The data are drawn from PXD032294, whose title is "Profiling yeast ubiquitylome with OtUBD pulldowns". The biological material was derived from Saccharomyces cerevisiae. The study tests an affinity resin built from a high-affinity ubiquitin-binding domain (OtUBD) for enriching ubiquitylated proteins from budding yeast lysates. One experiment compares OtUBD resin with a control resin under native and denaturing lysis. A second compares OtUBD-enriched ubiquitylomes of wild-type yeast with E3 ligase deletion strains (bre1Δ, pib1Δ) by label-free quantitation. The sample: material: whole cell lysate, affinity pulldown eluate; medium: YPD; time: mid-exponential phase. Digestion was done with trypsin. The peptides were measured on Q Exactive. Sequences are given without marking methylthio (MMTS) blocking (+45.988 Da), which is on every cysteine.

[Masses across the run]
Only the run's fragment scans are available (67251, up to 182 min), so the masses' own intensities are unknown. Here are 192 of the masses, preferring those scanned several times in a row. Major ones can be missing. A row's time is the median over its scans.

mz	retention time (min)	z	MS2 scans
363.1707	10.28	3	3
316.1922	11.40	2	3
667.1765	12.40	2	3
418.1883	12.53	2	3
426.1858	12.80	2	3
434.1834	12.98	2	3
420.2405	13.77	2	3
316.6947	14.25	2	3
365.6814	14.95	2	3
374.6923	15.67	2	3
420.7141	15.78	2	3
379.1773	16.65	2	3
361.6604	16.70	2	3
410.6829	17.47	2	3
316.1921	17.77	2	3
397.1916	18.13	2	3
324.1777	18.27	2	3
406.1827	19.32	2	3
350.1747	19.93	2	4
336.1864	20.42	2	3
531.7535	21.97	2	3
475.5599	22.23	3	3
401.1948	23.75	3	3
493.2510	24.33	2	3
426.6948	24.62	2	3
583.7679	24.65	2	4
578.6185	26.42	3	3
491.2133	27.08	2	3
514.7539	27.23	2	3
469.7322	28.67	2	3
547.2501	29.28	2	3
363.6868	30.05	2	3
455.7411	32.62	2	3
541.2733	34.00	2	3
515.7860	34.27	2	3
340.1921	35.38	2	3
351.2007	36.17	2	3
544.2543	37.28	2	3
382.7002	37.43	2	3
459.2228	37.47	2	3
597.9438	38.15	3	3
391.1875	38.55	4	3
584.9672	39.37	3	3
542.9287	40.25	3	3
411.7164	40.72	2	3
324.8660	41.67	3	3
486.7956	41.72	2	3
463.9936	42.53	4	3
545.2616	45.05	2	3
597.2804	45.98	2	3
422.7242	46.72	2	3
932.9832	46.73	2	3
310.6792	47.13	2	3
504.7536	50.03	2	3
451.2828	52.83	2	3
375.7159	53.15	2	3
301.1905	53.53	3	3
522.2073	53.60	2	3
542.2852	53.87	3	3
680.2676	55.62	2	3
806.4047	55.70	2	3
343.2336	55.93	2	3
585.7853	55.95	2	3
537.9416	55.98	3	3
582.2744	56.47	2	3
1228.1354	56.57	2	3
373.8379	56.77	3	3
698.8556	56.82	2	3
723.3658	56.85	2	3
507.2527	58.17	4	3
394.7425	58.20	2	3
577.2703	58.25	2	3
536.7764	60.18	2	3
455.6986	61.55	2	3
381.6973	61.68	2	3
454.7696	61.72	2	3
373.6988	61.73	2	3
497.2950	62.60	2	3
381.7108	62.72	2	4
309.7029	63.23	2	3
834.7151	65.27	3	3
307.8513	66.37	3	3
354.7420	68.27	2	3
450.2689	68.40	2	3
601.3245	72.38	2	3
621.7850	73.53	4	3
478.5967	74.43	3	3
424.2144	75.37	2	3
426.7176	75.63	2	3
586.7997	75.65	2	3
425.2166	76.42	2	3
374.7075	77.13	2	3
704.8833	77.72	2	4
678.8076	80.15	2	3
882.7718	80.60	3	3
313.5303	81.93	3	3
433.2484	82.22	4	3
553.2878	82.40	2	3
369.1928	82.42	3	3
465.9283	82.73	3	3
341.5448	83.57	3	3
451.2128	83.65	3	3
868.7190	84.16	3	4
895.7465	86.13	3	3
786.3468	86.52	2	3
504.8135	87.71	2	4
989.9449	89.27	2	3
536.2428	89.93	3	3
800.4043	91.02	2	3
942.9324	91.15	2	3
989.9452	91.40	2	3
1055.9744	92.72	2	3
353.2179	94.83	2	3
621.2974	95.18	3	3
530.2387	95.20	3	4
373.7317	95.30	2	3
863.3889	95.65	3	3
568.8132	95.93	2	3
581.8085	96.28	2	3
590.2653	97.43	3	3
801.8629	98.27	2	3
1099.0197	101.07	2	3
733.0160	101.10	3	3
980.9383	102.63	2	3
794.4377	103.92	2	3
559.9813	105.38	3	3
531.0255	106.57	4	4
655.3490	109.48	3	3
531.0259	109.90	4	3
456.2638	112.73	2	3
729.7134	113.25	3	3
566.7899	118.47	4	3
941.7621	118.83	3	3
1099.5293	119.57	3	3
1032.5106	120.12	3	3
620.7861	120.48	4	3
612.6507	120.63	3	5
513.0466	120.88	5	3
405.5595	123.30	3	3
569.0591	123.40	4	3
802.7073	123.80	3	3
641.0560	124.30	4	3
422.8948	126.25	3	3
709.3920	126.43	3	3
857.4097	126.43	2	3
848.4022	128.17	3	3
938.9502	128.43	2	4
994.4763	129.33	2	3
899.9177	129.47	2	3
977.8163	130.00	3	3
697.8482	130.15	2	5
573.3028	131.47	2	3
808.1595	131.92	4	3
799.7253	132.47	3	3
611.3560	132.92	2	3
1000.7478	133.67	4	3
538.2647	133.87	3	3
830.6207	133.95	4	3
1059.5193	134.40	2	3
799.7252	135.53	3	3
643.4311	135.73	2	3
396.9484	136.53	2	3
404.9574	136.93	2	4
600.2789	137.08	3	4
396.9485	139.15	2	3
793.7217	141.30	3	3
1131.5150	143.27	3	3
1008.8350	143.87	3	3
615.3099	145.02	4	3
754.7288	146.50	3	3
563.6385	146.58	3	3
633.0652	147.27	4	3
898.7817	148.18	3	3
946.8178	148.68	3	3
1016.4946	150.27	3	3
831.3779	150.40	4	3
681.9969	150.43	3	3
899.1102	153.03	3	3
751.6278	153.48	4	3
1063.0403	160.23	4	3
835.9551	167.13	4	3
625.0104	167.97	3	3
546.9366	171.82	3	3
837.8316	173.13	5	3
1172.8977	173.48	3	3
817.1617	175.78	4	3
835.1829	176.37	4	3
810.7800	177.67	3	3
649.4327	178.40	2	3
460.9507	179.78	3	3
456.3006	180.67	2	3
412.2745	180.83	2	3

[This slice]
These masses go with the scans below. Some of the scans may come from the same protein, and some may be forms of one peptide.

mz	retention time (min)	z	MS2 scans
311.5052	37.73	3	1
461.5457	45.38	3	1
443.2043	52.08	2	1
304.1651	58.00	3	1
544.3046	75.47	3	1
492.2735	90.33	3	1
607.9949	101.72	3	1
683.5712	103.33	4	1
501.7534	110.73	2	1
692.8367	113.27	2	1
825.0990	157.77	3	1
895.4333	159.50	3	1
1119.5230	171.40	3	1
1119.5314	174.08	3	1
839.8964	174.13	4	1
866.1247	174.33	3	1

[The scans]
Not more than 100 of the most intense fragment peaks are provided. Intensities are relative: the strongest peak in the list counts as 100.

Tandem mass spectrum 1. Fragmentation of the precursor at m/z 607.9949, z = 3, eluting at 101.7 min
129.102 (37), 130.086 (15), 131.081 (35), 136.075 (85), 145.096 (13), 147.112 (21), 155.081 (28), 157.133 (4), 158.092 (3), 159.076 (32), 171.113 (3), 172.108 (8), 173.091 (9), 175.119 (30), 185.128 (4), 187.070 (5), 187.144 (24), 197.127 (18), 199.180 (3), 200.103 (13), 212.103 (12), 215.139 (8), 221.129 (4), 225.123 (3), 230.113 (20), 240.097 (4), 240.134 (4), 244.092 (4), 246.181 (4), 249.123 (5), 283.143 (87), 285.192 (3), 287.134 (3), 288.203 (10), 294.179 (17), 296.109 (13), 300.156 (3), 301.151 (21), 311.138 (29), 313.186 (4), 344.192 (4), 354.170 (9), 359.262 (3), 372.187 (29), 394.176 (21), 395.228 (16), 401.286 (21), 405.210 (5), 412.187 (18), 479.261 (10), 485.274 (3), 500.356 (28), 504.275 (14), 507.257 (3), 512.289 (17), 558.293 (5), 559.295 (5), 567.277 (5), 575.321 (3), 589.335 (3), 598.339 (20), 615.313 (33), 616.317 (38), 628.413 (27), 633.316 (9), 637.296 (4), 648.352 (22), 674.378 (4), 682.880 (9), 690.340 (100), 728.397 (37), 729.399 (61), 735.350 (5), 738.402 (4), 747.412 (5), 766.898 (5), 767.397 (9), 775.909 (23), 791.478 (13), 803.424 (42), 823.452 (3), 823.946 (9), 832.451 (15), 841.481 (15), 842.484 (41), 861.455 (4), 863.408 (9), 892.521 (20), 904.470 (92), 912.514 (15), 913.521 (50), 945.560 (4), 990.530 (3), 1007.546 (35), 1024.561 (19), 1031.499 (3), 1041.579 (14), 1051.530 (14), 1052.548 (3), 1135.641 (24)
Explained peaks:
* 175.119 = y1 +R
* 288.203 = y2 +L
* 401.286 = y3 +L
* 500.356 = y4 +V
* 628.413 = y5 +Q
* 791.478 = y6 +Y
* 892.521 = y7 +T
* 1007.546 = y8 +D
* 504.275 = y8++
* 1135.641 = y9 +K
* 682.880 = y11++ +TQ
* 775.909 = y13++ +GE
* 832.451 = y14++ +L
* 159.076 = b2 +SA
* 1031.499 = b10
* 158.092 = y1-NH3
* 990.530 = y8-NH3
* 738.402 = y12-H2O++
* 766.898 = y13-H2O++
* 767.397 = y13-NH3++
* 823.452 = y14-H2O++
* 823.946 = y14-NH3++
* 131.081 = a2
* 300.156 = int(LGE)
* 372.187 = int(QKD)
* 136.075 = immonium Y
Interpretation: SALGETQKDTYQVLLR, high
From: Nucleolar GTP-binding protein 2 (NOG2, P53742)

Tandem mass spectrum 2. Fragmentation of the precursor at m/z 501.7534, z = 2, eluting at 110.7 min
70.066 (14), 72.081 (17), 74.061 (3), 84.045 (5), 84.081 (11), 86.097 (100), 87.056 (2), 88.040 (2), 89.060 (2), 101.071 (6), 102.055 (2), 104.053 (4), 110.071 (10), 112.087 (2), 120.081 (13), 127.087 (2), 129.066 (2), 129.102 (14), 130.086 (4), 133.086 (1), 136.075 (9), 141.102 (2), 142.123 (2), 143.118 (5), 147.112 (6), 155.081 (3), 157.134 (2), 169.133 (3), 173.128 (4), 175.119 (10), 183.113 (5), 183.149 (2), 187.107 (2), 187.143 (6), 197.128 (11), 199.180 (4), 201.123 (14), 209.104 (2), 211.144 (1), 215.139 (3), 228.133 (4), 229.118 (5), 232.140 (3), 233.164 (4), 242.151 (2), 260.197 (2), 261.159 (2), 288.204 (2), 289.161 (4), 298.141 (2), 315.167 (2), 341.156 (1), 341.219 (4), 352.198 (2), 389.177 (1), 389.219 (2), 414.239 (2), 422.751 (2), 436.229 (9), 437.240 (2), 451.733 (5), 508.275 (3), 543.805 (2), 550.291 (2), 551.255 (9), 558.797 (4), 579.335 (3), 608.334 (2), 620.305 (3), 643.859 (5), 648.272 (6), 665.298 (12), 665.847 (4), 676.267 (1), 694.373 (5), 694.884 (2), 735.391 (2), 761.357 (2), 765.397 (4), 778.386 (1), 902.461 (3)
Explained peaks:
* 175.119 = y1 +R
* 289.161 = y2 +N
* 436.229 = y3 +F
* 551.255 = y4 +D
* 665.298 = y5 +N
* 778.386 = y6 +L
* 648.272 = y5-NH3
* 761.357 = y6-NH3
* 84.045 = a1
* 197.128 = a2
* 228.133 = int(LN)
* 341.219 = int(ILN)
* 86.097 = immonium L/I
* 87.056 = immonium N
* 88.040 = immonium D
* 101.071 = immonium Q
* 112.087 = immonium R-NH3
* 120.081 = immonium F
Interpretation: (pyro)-QILNDFNR, high
From: Nucleolar GTP-binding protein 2 (NOG2, P53742)

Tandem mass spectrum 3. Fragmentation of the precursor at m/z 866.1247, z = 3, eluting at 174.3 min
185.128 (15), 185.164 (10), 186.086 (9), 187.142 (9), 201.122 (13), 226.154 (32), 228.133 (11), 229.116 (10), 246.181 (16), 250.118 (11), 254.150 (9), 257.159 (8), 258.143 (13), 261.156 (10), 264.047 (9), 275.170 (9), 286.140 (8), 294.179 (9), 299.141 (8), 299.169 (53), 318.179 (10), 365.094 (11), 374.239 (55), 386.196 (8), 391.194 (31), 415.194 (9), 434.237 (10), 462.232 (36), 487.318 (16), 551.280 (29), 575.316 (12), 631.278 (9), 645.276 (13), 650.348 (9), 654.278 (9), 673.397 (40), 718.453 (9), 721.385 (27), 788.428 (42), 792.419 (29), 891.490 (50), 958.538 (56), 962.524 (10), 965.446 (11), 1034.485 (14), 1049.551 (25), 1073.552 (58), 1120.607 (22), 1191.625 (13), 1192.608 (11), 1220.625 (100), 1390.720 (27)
Explained peaks:
* 246.181 = y2 +VK
* 374.239 = y4 +GA
* 487.318 = y5 +I
* 673.397 = y6 +W
* 788.428 = y7 +D
* 958.538 = y9 +GI
* 1073.552 = y10 +D
* 1220.625 = y11 +F
* 1390.720 = y13 +GI
* 185.128 = b2 +AI
* 299.169 = b3 +N
* 462.232 = b4 +Y
* 575.316 = b5 +L
* 434.237 = a4
* 186.086 = int(NA)
* 201.122 = int(ID-CO)
* 228.133 = int(IN)
* 229.116 = int(ID)
* 286.140 = int(DGI)
* 318.179 = int(GIF)
* 391.194 = int(INY)
* 415.194 = int(IDW)
Interpretation: AINYLFVNAAQGIFDGIDWIGAVK at M+1, fairly high
From: 3-keto-steroid reductase ERG27 (ERG27, Q12452)

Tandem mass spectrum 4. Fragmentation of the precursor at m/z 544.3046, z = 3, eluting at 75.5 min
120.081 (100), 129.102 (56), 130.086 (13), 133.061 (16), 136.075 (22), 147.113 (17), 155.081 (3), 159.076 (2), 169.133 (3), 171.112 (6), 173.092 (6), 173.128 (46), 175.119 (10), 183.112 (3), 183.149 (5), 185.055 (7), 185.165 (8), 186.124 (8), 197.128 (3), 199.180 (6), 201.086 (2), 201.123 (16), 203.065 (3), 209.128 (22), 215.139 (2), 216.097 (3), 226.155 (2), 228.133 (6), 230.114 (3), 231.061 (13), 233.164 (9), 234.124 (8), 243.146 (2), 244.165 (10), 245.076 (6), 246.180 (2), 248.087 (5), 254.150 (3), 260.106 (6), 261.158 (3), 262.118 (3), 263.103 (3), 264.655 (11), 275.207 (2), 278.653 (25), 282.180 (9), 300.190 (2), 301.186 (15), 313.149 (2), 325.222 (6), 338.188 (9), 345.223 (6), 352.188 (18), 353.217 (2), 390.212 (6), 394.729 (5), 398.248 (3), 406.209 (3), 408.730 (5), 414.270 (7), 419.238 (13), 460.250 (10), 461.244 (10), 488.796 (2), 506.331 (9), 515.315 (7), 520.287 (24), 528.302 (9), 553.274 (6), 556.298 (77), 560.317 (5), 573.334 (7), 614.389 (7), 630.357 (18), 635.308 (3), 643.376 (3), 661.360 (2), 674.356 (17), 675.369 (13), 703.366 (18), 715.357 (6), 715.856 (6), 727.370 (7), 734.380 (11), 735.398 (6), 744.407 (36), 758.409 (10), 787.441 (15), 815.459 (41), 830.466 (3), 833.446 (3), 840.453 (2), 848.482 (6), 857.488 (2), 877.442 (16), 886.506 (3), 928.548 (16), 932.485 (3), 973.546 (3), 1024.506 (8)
Explained peaks:
* 147.113 = y1 +K
* 244.165 = y2 +P
* 301.186 = y3 +G
* 414.270 = y4 +L
* 515.315 = y5 +T
* 643.376 = y6 +Q
* 815.459 = y8 +AT
* 928.548 = y9 +I
* 419.238 = b3 +RVY
* 556.298 = b4 +H
* 278.653 = b4++
* 703.366 = b5 +F
* 352.188 = b5++
* 408.730 = b6++ +I
* 129.102 = y1-H2O
* 130.086 = y1-NH3
* 226.155 = y2-H2O
* 120.081 = b2-NH3++
* 528.302 = a4
* 675.369 = a5
* 136.075 = immonium Y
Interpretation: RVYHFIATQTLGPK, high
From: Translation initiation factor eIF2B subunit epsilon (GCD6, P32501)
Likely co-fragmented peptide: DDLNGLDVAR, 2+, precursor 544.27. Ions: y1 175.119, b2 231.061, y3 345.223, y4 460.250, y5 573.334, y6 630.357, y8 857.488

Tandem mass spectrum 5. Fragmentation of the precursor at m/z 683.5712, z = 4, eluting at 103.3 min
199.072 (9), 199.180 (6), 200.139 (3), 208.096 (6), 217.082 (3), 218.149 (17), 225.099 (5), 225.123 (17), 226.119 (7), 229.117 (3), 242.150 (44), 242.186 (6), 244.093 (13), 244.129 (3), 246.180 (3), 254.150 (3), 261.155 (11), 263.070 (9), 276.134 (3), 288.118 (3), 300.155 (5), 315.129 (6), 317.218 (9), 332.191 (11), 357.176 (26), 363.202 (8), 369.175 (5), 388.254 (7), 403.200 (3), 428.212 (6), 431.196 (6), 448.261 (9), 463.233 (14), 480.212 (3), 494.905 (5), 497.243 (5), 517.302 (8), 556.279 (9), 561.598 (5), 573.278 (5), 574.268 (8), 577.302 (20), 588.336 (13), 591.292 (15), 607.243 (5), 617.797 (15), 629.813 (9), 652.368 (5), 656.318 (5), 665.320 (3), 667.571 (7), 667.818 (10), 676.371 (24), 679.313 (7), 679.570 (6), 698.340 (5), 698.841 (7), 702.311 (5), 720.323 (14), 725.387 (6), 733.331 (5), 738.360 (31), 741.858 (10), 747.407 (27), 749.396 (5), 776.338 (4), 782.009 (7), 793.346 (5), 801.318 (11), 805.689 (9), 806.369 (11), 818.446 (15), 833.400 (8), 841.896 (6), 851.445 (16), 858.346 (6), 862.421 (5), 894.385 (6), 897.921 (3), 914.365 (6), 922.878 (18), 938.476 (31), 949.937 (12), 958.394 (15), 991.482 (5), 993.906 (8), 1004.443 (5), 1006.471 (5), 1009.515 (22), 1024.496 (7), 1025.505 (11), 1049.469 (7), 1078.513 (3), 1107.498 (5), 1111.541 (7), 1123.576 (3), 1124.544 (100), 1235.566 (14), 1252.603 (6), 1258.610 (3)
Explained peaks:
* 218.149 = y2 +AK
* 317.218 = y3 +V
* 388.254 = y4 +A
* 517.302 = y5 +E
* 588.336 = y6 +A
* 725.387 = y7 +H
* 363.202 = y7++
* 1111.541 = y11
* 556.279 = y11++
* 1258.610 = y12 +F
* 629.813 = y12++
* 698.340 = y13++ +H
* 741.858 = y14++ +S
* 494.905 = y14+++
* 806.369 = y15++ +E
* 841.896 = y16++ +A
* 561.598 = y16+++
* 949.937 = y18++ +SE
* 1006.471 = y19++ +I
* 263.070 = b2 +M(ox)D
* 607.243 = b5 +TDK
* 720.323 = b6 +L
* 833.400 = b7 +I
* 1049.469 = b9 +SE
* 782.009 = b21+++
* 805.689 = b22+++ +A
* 200.139 = y2-H2O
* 733.331 = y14-NH3++
* 897.921 = y17-NH3++
* 199.072 = b2-CH4SO
* 702.311 = b6-H2O
* 667.571 = p-CH4SO++++
* 679.313 = p-NH3++++
* 242.150 = int(AVA)
* 288.118 = int(SEA)
* 300.155 = int(EAV)
* 667.818 = p-CH4SO++++ M+1
* 679.570 = p-NH3++++ M+1
* 698.841 = y13++ M+1
Interpretation: M(ox)DTDKLISEAESHFSQGNHAEAVAK, high
From: [PIN+] prion protein RNQ1 (RNQ1, P25367)

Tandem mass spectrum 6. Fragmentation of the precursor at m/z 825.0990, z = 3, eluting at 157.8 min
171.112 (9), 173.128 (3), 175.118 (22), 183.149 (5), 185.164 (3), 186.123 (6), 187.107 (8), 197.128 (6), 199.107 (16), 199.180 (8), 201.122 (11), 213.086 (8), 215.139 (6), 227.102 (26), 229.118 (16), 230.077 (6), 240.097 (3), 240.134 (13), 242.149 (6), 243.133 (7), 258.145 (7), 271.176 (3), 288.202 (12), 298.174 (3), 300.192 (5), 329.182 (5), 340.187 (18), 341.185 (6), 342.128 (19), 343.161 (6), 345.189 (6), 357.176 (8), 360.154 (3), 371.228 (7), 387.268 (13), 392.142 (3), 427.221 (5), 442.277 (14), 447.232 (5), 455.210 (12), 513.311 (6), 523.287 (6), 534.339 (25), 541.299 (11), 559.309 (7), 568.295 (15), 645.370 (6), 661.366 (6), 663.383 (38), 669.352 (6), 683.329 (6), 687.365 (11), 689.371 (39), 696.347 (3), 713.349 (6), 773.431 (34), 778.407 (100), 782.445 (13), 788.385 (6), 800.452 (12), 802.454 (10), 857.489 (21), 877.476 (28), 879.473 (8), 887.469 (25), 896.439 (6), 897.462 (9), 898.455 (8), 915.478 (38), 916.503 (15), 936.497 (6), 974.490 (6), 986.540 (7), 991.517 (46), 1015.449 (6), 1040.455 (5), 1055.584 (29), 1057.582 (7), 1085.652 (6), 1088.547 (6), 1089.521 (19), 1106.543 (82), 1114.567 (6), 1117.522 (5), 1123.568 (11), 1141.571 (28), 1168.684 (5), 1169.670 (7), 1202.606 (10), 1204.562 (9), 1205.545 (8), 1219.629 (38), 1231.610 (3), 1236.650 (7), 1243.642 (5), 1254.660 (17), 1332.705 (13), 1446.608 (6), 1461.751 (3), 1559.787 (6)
Explained peaks:
* 175.118 = y1 +R
* 288.202 = y2 +I
* 387.268 = y3 +V
* 534.339 = y4 +F
* 663.383 = y5 +E
* 778.407 = y6 +D
* 877.476 = y7 +V
* 991.517 = y8 +N
* 1106.543 = y9 +D
* 1219.629 = y10 +L
* 1332.705 = y11 +L
* 1461.751 = y12 +E
* 258.145 = b2 +EK
* 559.309 = b5 +TSI
* 687.365 = b6 +Q
* 800.452 = b7 +I
* 915.478 = b8 +D
* 1141.571 = b10 +PE
* 1254.660 = b11 +L
* 271.176 = y2-NH3
* 645.370 = y5-H2O
* 974.490 = y8-NH3
* 1089.521 = y9-NH3
* 1202.606 = y10-NH3
* 240.134 = b2-H2O
* 341.185 = b3-H2O
* 541.299 = b5-H2O
* 669.352 = b6-H2O
* 782.445 = b7-H2O
* 897.462 = b8-H2O
* 898.455 = b8-NH3
* 1123.568 = b10-H2O
* 1236.650 = b11-H2O
* 173.128 = int(SI-CO)
* 199.107 = int(PE-CO)
* 201.122 = int(SI)
* 213.086 = int(DP)
* 215.139 = int(EL-CO)
* 227.102 = int(PE)
* 229.118 = int(ID)
* 230.077 = int(DN)
* 242.149 = int(IQ)
* 243.133 = int(EL)
* 329.182 = int(SIQ)
* 340.187 = int(PEL)
* 342.128 = int(DPE)
* 343.161 = int(LDN)
* 357.176 = int(QID)
* 392.142 = int(DEF)
* 455.210 = int(IDPE)
* 568.295 = int(PELLD)
Interpretation: EKTSIQIDPELLDNVDEFVIR, high
From: Translation initiation factor eIF2B subunit epsilon (GCD6, P32501)

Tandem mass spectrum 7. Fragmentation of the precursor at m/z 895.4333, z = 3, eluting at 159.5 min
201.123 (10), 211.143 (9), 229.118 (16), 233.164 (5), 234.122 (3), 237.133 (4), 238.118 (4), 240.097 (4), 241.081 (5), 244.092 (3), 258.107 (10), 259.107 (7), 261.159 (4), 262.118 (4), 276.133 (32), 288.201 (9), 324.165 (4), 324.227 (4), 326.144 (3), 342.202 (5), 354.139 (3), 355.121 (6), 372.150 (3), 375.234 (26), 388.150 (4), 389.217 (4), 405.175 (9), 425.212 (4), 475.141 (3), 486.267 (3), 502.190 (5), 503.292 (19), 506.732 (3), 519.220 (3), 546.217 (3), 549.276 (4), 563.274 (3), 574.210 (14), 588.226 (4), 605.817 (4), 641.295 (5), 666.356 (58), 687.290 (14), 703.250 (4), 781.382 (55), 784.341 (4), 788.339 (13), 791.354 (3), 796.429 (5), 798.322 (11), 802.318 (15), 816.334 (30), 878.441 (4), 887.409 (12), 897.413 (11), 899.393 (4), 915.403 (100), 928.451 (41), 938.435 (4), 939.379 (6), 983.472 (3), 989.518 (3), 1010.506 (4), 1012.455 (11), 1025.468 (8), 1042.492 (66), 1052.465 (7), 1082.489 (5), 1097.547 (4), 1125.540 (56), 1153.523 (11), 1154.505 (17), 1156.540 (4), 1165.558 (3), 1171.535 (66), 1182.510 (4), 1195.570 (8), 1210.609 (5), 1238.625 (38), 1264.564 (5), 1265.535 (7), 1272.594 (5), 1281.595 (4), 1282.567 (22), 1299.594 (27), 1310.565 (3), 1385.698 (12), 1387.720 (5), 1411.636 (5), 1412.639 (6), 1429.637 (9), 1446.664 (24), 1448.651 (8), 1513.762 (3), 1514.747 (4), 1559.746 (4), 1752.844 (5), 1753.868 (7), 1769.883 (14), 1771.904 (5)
Explained peaks:
* 288.201 = y2 +LR
* 375.234 = y3 +S
* 503.292 = y4 +Q
* 666.356 = y5 +Y
* 781.382 = y6 +D
* 928.451 = y7 +F
* 1042.492 = y8 +N
* 1171.535 = y9 +E
* 1299.594 = y10 +Q
* 1446.664 = y11 +F
* 1559.746 = y12 +I
* 1769.883 = y14 +PL
* 1097.547 = y18++
* 229.118 = b2 +ID
* 342.202 = b3 +I
* 816.334 = b7
* 915.403 = b8 +V
* 1012.455 = b9 +P
* 506.732 = b9++
* 1125.540 = b10 +L
* 563.274 = b10++
* 1238.625 = b11 +I
* 1385.698 = b12 +F
* 1513.762 = b13 +Q
* 486.267 = y4-NH3
* 1025.468 = y8-NH3
* 1153.523 = y9-H2O
* 1154.505 = y9-NH3
* 1282.567 = y10-NH3
* 641.295 = y10-H2O++
* 1429.637 = y11-NH3
* 1752.844 = y14-NH3
* 798.322 = b7-H2O
* 1082.489 = b18-H2O++
* 201.123 = a2
* 788.339 = a7
* 887.409 = a8
* 211.143 = int(PL)
* 233.164 = int(IF-CO)
* 234.122 = int(NF-CO)
* 237.133 = int(HV)
* 240.097 = int(QE-H2O)
* 244.092 = int(EN)
* 258.107 = int(QE)
* 261.159 = int(IF)
* 262.118 = int(NF)
* 276.133 = int(FQ)
* 324.165 = int(SHV)
* 324.227 = int(PLI)
* 326.144 = int(TSH)
* 354.139 = int(QEN-H2O)
* 372.150 = int(QEN)
* 389.217 = int(IFQ)
* 405.175 = int(FQE)
* 425.212 = int(TSHV)
* 475.141 = int(CTSH)
* 519.220 = int(FQEN)
Interpretation: IDICTSHVPLIFQENFDYQSLR, high
From: Translation initiation factor eIF2B subunit epsilon (GCD6, P32501)

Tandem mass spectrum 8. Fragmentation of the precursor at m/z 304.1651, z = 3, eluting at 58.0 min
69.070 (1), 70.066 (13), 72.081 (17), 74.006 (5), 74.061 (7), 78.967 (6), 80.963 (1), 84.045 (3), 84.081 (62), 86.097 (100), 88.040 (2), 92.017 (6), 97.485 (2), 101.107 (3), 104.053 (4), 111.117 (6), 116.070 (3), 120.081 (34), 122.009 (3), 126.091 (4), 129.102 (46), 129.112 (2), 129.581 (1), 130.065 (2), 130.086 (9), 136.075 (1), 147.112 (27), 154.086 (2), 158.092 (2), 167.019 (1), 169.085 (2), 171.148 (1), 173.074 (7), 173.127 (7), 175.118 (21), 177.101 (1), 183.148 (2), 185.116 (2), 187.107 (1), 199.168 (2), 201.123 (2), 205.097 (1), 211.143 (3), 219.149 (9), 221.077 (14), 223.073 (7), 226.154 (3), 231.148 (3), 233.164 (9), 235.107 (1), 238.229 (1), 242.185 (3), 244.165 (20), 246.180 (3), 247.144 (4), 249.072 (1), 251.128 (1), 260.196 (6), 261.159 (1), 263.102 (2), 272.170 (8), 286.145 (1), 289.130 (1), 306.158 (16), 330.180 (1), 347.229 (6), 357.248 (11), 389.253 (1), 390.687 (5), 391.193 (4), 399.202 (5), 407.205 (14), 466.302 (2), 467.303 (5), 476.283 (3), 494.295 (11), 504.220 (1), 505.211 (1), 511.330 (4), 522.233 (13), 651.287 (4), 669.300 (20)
Explained peaks:
* 175.118 = y1 +R
* 306.158 = y2 +M
* 407.205 = y3 +T
* 522.233 = y4 +D
* 669.300 = y5 +F
* 399.202 = y6++ +K
* 242.185 = b2 +LK
* 389.253 = b3 +F
* 158.092 = y1-NH3
* 289.130 = y2-NH3
* 504.220 = y4-H2O
* 651.287 = y5-H2O
* 390.687 = y6-NH3++
* 391.193 = int(KFD)
* 74.061 = immonium T
* 84.081 = immonium K-NH3
* 86.097 = immonium L/I
* 88.040 = immonium D
* 101.107 = immonium K
* 104.053 = immonium M
* 120.081 = immonium F
* 129.112 = immonium R
Interpretation: LKFDTMR, high
From: Uncharacterized protein YPR148C (YPR148C, Q06523)

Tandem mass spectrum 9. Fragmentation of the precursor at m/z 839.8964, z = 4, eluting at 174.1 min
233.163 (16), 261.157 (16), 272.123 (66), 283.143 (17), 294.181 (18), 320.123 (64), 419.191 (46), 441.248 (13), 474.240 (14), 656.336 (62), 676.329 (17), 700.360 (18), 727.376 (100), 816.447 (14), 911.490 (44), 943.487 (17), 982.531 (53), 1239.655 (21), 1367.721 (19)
Explained peaks:
* 294.181 = y2 +FK
* 441.248 = y3 +F
* 656.336 = y5 +SQ
* 727.376 = y6 +A
* 911.490 = y8 +AL
* 982.531 = y9 +A
* 1239.655 = y12 +SGL
* 1367.721 = y14 +GA
* 320.123 = b3 +GFD
* 419.191 = b4 +V
* 676.329 = b7 +GTV
* 272.123 = int(DVG)
Interpretation: GFDVGTVMSM(ox)LSGSGGGSQSMGASGLAALASQFFK, very low / GFDVGTVMSMLSGSGGGSQSM(ox)GASGLAALASQFFK, very low / GFDVGTVM(ox)SMLSGSGGGSQSMGASGLAALASQFFK, very low
Positional isomers that this scan does not fully resolve.
From: [PIN+] prion protein RNQ1 (RNQ1, P25367)

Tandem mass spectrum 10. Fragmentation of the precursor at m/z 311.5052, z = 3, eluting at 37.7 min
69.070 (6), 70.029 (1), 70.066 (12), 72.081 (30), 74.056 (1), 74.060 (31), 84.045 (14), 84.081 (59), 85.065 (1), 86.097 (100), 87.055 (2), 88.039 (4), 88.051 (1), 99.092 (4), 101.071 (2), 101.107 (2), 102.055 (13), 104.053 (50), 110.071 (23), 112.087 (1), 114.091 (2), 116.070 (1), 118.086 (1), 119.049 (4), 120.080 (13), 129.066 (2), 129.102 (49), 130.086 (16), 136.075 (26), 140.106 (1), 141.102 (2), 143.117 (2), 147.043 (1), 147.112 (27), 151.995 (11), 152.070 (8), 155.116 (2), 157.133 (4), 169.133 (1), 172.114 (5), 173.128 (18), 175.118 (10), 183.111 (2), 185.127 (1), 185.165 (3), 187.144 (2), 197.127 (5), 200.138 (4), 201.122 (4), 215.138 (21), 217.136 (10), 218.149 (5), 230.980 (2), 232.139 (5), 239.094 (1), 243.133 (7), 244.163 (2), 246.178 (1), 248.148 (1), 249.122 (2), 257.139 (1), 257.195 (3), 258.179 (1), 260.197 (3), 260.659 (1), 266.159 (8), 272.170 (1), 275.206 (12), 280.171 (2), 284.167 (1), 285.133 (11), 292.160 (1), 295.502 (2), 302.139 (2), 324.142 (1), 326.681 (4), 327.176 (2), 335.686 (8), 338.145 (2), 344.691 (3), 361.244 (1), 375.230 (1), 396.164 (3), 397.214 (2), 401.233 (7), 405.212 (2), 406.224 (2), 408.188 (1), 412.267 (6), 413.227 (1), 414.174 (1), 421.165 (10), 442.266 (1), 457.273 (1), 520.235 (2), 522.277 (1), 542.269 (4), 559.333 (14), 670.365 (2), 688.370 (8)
Explained peaks:
* 147.112 = y1 +K
* 74.060 = y1++
* 275.206 = y2 +K
* 412.267 = y3 +H
* 559.333 = y4 +F
* 280.171 = y4++
* 688.370 = y5 +E
* 344.691 = y5++
* 401.233 = y6++ +L
* 129.102 = y1-H2O
* 130.086 = y1-NH3
* 257.195 = y2-H2O
* 258.179 = y2-NH3
* 670.365 = y5-H2O
* 335.686 = y5-H2O++
* 217.136 = a2
* 215.138 = int(LE-CO)
* 243.133 = int(LE)
* 257.139 = int(FH-CO)
* 266.159 = int(HK)
* 285.133 = int(FH)
* 396.164 = int(EFH-H2O)
* 413.227 = int(FHK)
* 414.174 = int(EFH)
* 542.269 = int(EFHK)
* 84.045 = immonium E-H2O
* 84.081 = immonium K-NH3
* 86.097 = immonium L/I
* 101.107 = immonium K
* 102.055 = immonium E
* 104.053 = immonium M
* 110.071 = immonium H
* 120.080 = immonium F
Interpretation: MLEFHKK, high
From: Translation initiation factor eIF2B subunit epsilon (GCD6, P32501)

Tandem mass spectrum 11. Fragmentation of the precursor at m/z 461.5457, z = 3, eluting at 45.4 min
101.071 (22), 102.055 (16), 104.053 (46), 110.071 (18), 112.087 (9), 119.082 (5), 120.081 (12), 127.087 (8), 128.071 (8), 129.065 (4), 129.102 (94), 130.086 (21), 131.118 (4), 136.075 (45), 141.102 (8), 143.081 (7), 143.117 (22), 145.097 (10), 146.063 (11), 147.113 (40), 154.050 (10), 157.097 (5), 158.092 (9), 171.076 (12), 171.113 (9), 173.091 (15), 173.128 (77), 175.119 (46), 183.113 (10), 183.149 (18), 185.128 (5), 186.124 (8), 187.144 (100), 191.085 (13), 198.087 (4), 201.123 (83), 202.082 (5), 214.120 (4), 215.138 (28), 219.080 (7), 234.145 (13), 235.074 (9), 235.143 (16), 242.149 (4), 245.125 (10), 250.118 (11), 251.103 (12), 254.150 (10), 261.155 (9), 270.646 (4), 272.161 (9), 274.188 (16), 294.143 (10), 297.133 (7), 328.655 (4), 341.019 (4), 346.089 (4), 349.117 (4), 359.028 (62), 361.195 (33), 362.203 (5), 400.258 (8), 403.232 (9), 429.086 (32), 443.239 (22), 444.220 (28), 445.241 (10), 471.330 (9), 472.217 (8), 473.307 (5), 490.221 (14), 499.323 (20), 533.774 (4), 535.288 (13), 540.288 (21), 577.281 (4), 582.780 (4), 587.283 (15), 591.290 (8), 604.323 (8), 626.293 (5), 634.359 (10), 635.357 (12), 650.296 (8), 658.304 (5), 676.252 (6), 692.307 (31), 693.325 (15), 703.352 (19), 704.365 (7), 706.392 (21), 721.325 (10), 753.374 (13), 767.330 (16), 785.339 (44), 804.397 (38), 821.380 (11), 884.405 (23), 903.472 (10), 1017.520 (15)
Explained peaks:
* 175.119 = y1 +R
* 274.188 = y2 +V
* 403.232 = y3 +E
* 540.288 = y4 +H
* 270.646 = y4++
* 703.352 = y5 +Y
* 804.397 = y6 +T
* 903.472 = y7 +V
* 1017.520 = y8 +N
* 582.780 = y9++ +M(ox)
* 626.293 = y10++ +S
* 219.080 = b2 +MS
* 158.092 = y1-NH3
* 443.239 = y7-H2O++
* 191.085 = a2
* 349.117 = int(SM(ox)N)
* 102.055 = immonium E
* 104.053 = immonium M
* 110.071 = immonium H
* 112.087 = immonium R-NH3
* 136.075 = immonium Y
Interpretation: MSM(ox)NVTYHEVR, high
From: Translation initiation factor eIF2B subunit epsilon (GCD6, P32501)

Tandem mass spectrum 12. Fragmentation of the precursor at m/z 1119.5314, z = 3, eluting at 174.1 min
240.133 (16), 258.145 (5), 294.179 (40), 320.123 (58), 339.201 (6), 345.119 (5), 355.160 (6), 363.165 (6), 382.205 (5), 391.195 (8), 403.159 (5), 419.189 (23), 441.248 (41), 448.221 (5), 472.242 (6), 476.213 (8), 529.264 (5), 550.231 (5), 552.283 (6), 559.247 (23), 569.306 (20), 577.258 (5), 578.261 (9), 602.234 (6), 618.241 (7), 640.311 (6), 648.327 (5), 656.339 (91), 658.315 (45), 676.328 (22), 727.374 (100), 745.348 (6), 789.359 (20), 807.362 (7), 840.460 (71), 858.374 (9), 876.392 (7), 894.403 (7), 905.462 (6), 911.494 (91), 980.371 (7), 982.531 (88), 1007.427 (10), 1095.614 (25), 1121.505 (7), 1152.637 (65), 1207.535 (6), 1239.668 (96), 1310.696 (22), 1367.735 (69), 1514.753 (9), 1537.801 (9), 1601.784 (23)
Explained peaks:
* 294.179 = y2 +FK
* 441.248 = y3 +F
* 569.306 = y4 +Q
* 656.339 = y5 +S
* 727.374 = y6 +A
* 840.460 = y7 +L
* 911.494 = y8 +A
* 982.531 = y9 +A
* 1095.614 = y10 +L
* 1152.637 = y11 +G
* 1239.668 = y12 +S
* 1310.696 = y13 +A
* 1367.735 = y14 +G
* 1514.753 = y15 +M(ox)
* 1601.784 = y16 +S
* 320.123 = b3 +GFD
* 419.189 = b4 +V
* 476.213 = b5 +G
* 577.258 = b6 +T
* 676.328 = b7 +V
* 807.362 = b8 +M
* 894.403 = b9 +S
* 552.283 = y4-NH3
* 1537.801 = y16-CH4SO
* 559.247 = b6-H2O
* 658.315 = b7-H2O
* 789.359 = b8-H2O
* 876.392 = b9-H2O
* 1007.427 = b10-H2O
* 1207.535 = b12-H2O
* 391.195 = a4
* 448.221 = a5
* 240.133 = int(VGT-H2O)
* 258.145 = int(VGT)
* 363.165 = int(SQF)
Interpretation: GFDVGTVMSMLSGSGGGSQSM(ox)GASGLAALASQFFK, fairly high
From: [PIN+] prion protein RNQ1 (RNQ1, P25367)

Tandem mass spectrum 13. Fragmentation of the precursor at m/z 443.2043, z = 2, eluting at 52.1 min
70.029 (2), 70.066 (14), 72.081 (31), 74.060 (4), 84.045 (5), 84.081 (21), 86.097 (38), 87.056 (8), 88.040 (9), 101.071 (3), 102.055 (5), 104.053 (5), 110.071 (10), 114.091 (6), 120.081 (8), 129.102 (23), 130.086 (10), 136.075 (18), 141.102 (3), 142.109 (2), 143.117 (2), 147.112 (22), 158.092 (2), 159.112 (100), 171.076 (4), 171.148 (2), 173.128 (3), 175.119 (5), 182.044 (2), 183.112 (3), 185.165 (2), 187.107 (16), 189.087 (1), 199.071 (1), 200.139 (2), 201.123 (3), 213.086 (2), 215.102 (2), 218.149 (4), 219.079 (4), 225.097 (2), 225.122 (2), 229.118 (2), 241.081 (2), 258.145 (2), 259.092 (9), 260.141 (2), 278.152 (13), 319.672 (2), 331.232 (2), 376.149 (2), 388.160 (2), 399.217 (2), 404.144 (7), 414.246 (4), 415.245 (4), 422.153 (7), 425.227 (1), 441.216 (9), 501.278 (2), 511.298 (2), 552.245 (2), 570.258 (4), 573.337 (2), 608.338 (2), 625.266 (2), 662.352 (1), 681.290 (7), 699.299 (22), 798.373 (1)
Explained peaks:
* 147.112 = y1 +K
* 278.152 = y2 +M
* 441.216 = y3 +Y
* 570.258 = y4 +E
* 699.299 = y5 +E
* 798.373 = y6 +V
* 187.107 = b2 +SV
* 129.102 = y1-H2O
* 130.086 = y1-NH3
* 260.141 = y2-H2O
* 552.245 = y4-H2O
* 681.290 = y5-H2O
* 159.112 = a2
* 201.123 = int(VE-CO)
* 229.118 = int(VE)
* 241.081 = int(EE-H2O)
* 259.092 = int(EE)
* 404.144 = int(EEY-H2O)
* 422.153 = int(EEY)
* 72.081 = immonium V
* 84.045 = immonium E-H2O
* 84.081 = immonium K-NH3
* 102.055 = immonium E
* 104.053 = immonium M
* 136.075 = immonium Y
Interpretation: SVEEYMK, high
From: Nucleolar GTP-binding protein 2 (NOG2, P53742)

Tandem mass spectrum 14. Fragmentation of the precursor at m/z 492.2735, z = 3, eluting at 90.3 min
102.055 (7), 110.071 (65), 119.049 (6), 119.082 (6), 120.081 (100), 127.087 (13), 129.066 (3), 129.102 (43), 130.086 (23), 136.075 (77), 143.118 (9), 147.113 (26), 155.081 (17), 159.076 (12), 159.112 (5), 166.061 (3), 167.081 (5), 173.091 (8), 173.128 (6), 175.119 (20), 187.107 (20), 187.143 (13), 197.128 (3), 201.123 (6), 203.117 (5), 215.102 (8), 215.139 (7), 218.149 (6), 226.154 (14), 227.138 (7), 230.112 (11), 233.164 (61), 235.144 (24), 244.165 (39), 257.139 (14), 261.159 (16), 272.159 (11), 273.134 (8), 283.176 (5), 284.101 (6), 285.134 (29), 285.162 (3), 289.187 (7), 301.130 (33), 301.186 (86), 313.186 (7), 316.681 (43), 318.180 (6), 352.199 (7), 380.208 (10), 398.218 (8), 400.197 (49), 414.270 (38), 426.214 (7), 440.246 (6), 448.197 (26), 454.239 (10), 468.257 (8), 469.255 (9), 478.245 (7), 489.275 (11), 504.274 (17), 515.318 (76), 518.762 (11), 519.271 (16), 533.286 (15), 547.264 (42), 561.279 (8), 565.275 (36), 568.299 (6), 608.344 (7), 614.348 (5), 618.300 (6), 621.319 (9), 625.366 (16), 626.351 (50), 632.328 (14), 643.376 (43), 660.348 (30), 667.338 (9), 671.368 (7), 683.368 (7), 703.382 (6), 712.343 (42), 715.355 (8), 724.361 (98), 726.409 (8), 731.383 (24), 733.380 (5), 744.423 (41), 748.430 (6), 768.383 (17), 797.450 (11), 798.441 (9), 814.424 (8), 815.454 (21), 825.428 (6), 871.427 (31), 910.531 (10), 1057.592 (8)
Against scan 4, the neutral mass is about 156.09 Da lighter. Shared peaks include scan 4's y1, y2, y3, y4, y5, y6 and y8. Moved by the same mass: that scan's b4 to 400.197 (b3 here), b5 to 547.264 (b4 here).
Explained peaks:
* 147.113 = y1 +K
* 244.165 = y2 +P
* 301.186 = y3 +G
* 414.270 = y4 +L
* 515.318 = y5 +T
* 643.376 = y6 +Q
* 744.423 = y7 +T
* 815.454 = y8 +A
* 400.197 = b3 +VYH
* 547.264 = b4 +F
* 660.348 = b5 +I
* 731.383 = b6 +A
* 129.102 = y1-H2O
* 130.086 = y1-NH3
* 226.154 = y2-H2O
* 227.138 = y2-NH3
* 283.176 = y3-H2O
* 625.366 = y6-H2O
* 626.351 = y6-NH3
* 313.186 = y6-H2O++
* 726.409 = y7-H2O
* 797.450 = y8-H2O
* 798.441 = y8-NH3
* 910.531 = y9-H2O
* 1057.592 = y10-H2O
* 814.424 = b7-H2O
* 235.144 = a2
* 519.271 = a4
* 127.087 = int(GP-CO)
* 155.081 = int(GP)
* 173.091 = int(AT)
* 187.143 = int(TL-CO)
* 197.128 = int(TL-H2O)
* 215.139 = int(TL)
* 230.112 = int(TQ)
* 233.164 = int(FI-CO)
* 257.139 = int(HF-CO)
* 261.159 = int(FI)
* 272.159 = int(TLG)
* 273.134 = int(YH-CO)
* 285.134 = int(HF)
* 301.130 = int(YH)
* 398.218 = int(HFI)
* 448.197 = int(YHF)
* 469.255 = int(HFIA)
* 561.279 = int(YHFI)
* 110.071 = immonium H
* 120.081 = immonium F
* 136.075 = immonium Y
Interpretation: VYHFIATQTLGPK, high
From: Translation initiation factor eIF2B subunit epsilon (GCD6, P32501)

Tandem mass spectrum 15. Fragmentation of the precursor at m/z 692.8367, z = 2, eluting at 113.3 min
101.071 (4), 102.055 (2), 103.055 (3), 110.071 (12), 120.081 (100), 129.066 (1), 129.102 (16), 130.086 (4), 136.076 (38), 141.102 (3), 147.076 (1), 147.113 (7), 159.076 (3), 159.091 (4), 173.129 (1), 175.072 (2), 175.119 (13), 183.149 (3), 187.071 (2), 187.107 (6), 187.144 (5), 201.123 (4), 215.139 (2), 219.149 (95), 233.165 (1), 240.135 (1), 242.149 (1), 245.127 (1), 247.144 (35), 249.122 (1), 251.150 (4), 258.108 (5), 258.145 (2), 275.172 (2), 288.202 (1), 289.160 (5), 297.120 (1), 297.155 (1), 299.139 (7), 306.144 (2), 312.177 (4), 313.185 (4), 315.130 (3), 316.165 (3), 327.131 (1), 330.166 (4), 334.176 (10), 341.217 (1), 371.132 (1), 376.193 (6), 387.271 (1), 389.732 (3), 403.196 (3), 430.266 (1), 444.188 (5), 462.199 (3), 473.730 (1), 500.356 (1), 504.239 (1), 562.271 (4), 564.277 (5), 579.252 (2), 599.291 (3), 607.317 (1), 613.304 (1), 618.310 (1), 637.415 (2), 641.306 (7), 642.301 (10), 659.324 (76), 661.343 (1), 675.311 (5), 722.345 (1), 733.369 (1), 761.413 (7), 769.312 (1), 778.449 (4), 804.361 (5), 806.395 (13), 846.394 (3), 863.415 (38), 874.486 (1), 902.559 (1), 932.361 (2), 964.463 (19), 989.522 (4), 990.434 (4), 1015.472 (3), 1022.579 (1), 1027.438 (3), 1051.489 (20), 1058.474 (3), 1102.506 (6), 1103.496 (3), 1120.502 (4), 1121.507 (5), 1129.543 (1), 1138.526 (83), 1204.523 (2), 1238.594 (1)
Explained peaks:
* 175.119 = y1 +R
* 289.160 = y2 +N
* 376.193 = y3 +S
* 562.271 = y4 +W
* 659.324 = y5 +P
* 806.395 = y6 +F
* 863.415 = y7 +G
* 964.463 = y8 +T
* 1051.489 = y9 +S
* 1138.526 = y10 +S
* 247.144 = b2 +FV
* 334.176 = b3 +S
* 642.301 = y5-NH3
* 846.394 = y7-NH3
* 473.730 = y8-H2O++
* 1121.507 = y10-NH3
* 316.165 = b3-H2O
* 403.196 = b4-H2O
* 504.239 = b5-H2O
* 219.149 = a2
* 147.076 = int(SS-CO)
* 159.076 = int(TG)
* 175.072 = int(SS)
* 187.107 = int(VS)
* 245.127 = int(FP)
* 306.144 = int(TGF)
* 120.081 = immonium F
* 159.091 = immonium W
Interpretation: FVSSTGFPWSNR, high
From: Nuclear protein localization protein 4 (NPL4, P33755)

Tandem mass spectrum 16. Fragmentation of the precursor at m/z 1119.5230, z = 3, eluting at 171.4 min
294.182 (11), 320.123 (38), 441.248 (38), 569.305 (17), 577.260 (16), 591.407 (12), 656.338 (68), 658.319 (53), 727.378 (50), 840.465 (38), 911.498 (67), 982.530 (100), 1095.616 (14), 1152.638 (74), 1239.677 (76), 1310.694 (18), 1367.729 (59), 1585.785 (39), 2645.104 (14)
Same precursor as scan 12, but 3 min earlier. A modification may sit on another residue here, which would move the fragments between the two sites. Shared peaks include that scan's y7, y8, y9, y10, y11, y12, y13 and y14.
Explained peaks:
* 294.182 = y2 +FK
* 441.248 = y3 +F
* 569.305 = y4 +Q
* 656.338 = y5 +S
* 727.378 = y6 +A
* 840.465 = y7 +L
* 911.498 = y8 +A
* 982.530 = y9 +A
* 1095.616 = y10 +L
* 1152.638 = y11 +G
* 1239.677 = y12 +S
* 1310.694 = y13 +A
* 1367.729 = y14 +G
* 1585.785 = y16 +SM
* 320.123 = b3 +GFD
* 577.260 = b6 +VGT
* 658.319 = b7-H2O
Interpretation: GFDVGTVMSM(ox)LSGSGGGSQSMGASGLAALASQFFK, low / GFDVGTVM(ox)SMLSGSGGGSQSMGASGLAALASQFFK, very low
Positional isomers that this scan does not fully resolve.
From: [PIN+] prion protein RNQ1 (RNQ1, P25367)

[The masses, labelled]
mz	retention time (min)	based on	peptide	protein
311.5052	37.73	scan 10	MLEFHKK	GCD6
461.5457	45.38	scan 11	MSM(ox)NVTYHEVR	GCD6
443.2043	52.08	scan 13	SVEEYMK	NOG2
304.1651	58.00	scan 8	LKFDTMR	YPR148C
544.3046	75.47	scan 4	RVYHFIATQTLGPK	GCD6
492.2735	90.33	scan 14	VYHFIATQTLGPK	GCD6
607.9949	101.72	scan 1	SALGETQKDTYQVLLR	NOG2
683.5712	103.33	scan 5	M(ox)DTDKLISEAESHFSQGNHAEAVAK	RNQ1
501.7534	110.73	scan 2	(pyro)-QILNDFNR	NOG2
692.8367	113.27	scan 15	FVSSTGFPWSNR	NPL4
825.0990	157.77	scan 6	EKTSIQIDPELLDNVDEFVIR	GCD6
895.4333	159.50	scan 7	IDICTSHVPLIFQENFDYQSLR	GCD6
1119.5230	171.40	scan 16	GFDVGTVMSM(ox)LSGSGGGSQSMGASGLAALASQFFK (site uncertain)	RNQ1
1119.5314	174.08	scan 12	GFDVGTVMSMLSGSGGGSQSM(ox)GASGLAALASQFFK	RNQ1
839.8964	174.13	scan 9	GFDVGTVMSM(ox)LSGSGGGSQSMGASGLAALASQFFK (site uncertain)	RNQ1
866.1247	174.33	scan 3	AINYLFVNAAQGIFDGIDWIGAVK at M+1	ERG27

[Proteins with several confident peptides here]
- Scans 1, 2 and 13: 3 peptides of Nucleolar GTP-binding protein 2 (NOG2, P53742). These scans cover residues 94-109, 241-247 and 452-459 of its 486 residues.
- Scans 4, 6, 7, 10, 11 and 14: 6 peptides of Translation initiation factor eIF2B subunit epsilon (GCD6, P32501). These scans cover residues 148-154, 207-227, 235-256, 575-585 and 595-608 of its 712 residues.
- Scans 5, 9, 12 and 16: 2 peptides of [PIN+] prion protein RNQ1 (RNQ1, P25367). These scans cover residues 1-25 and 113-147 of its 405 residues.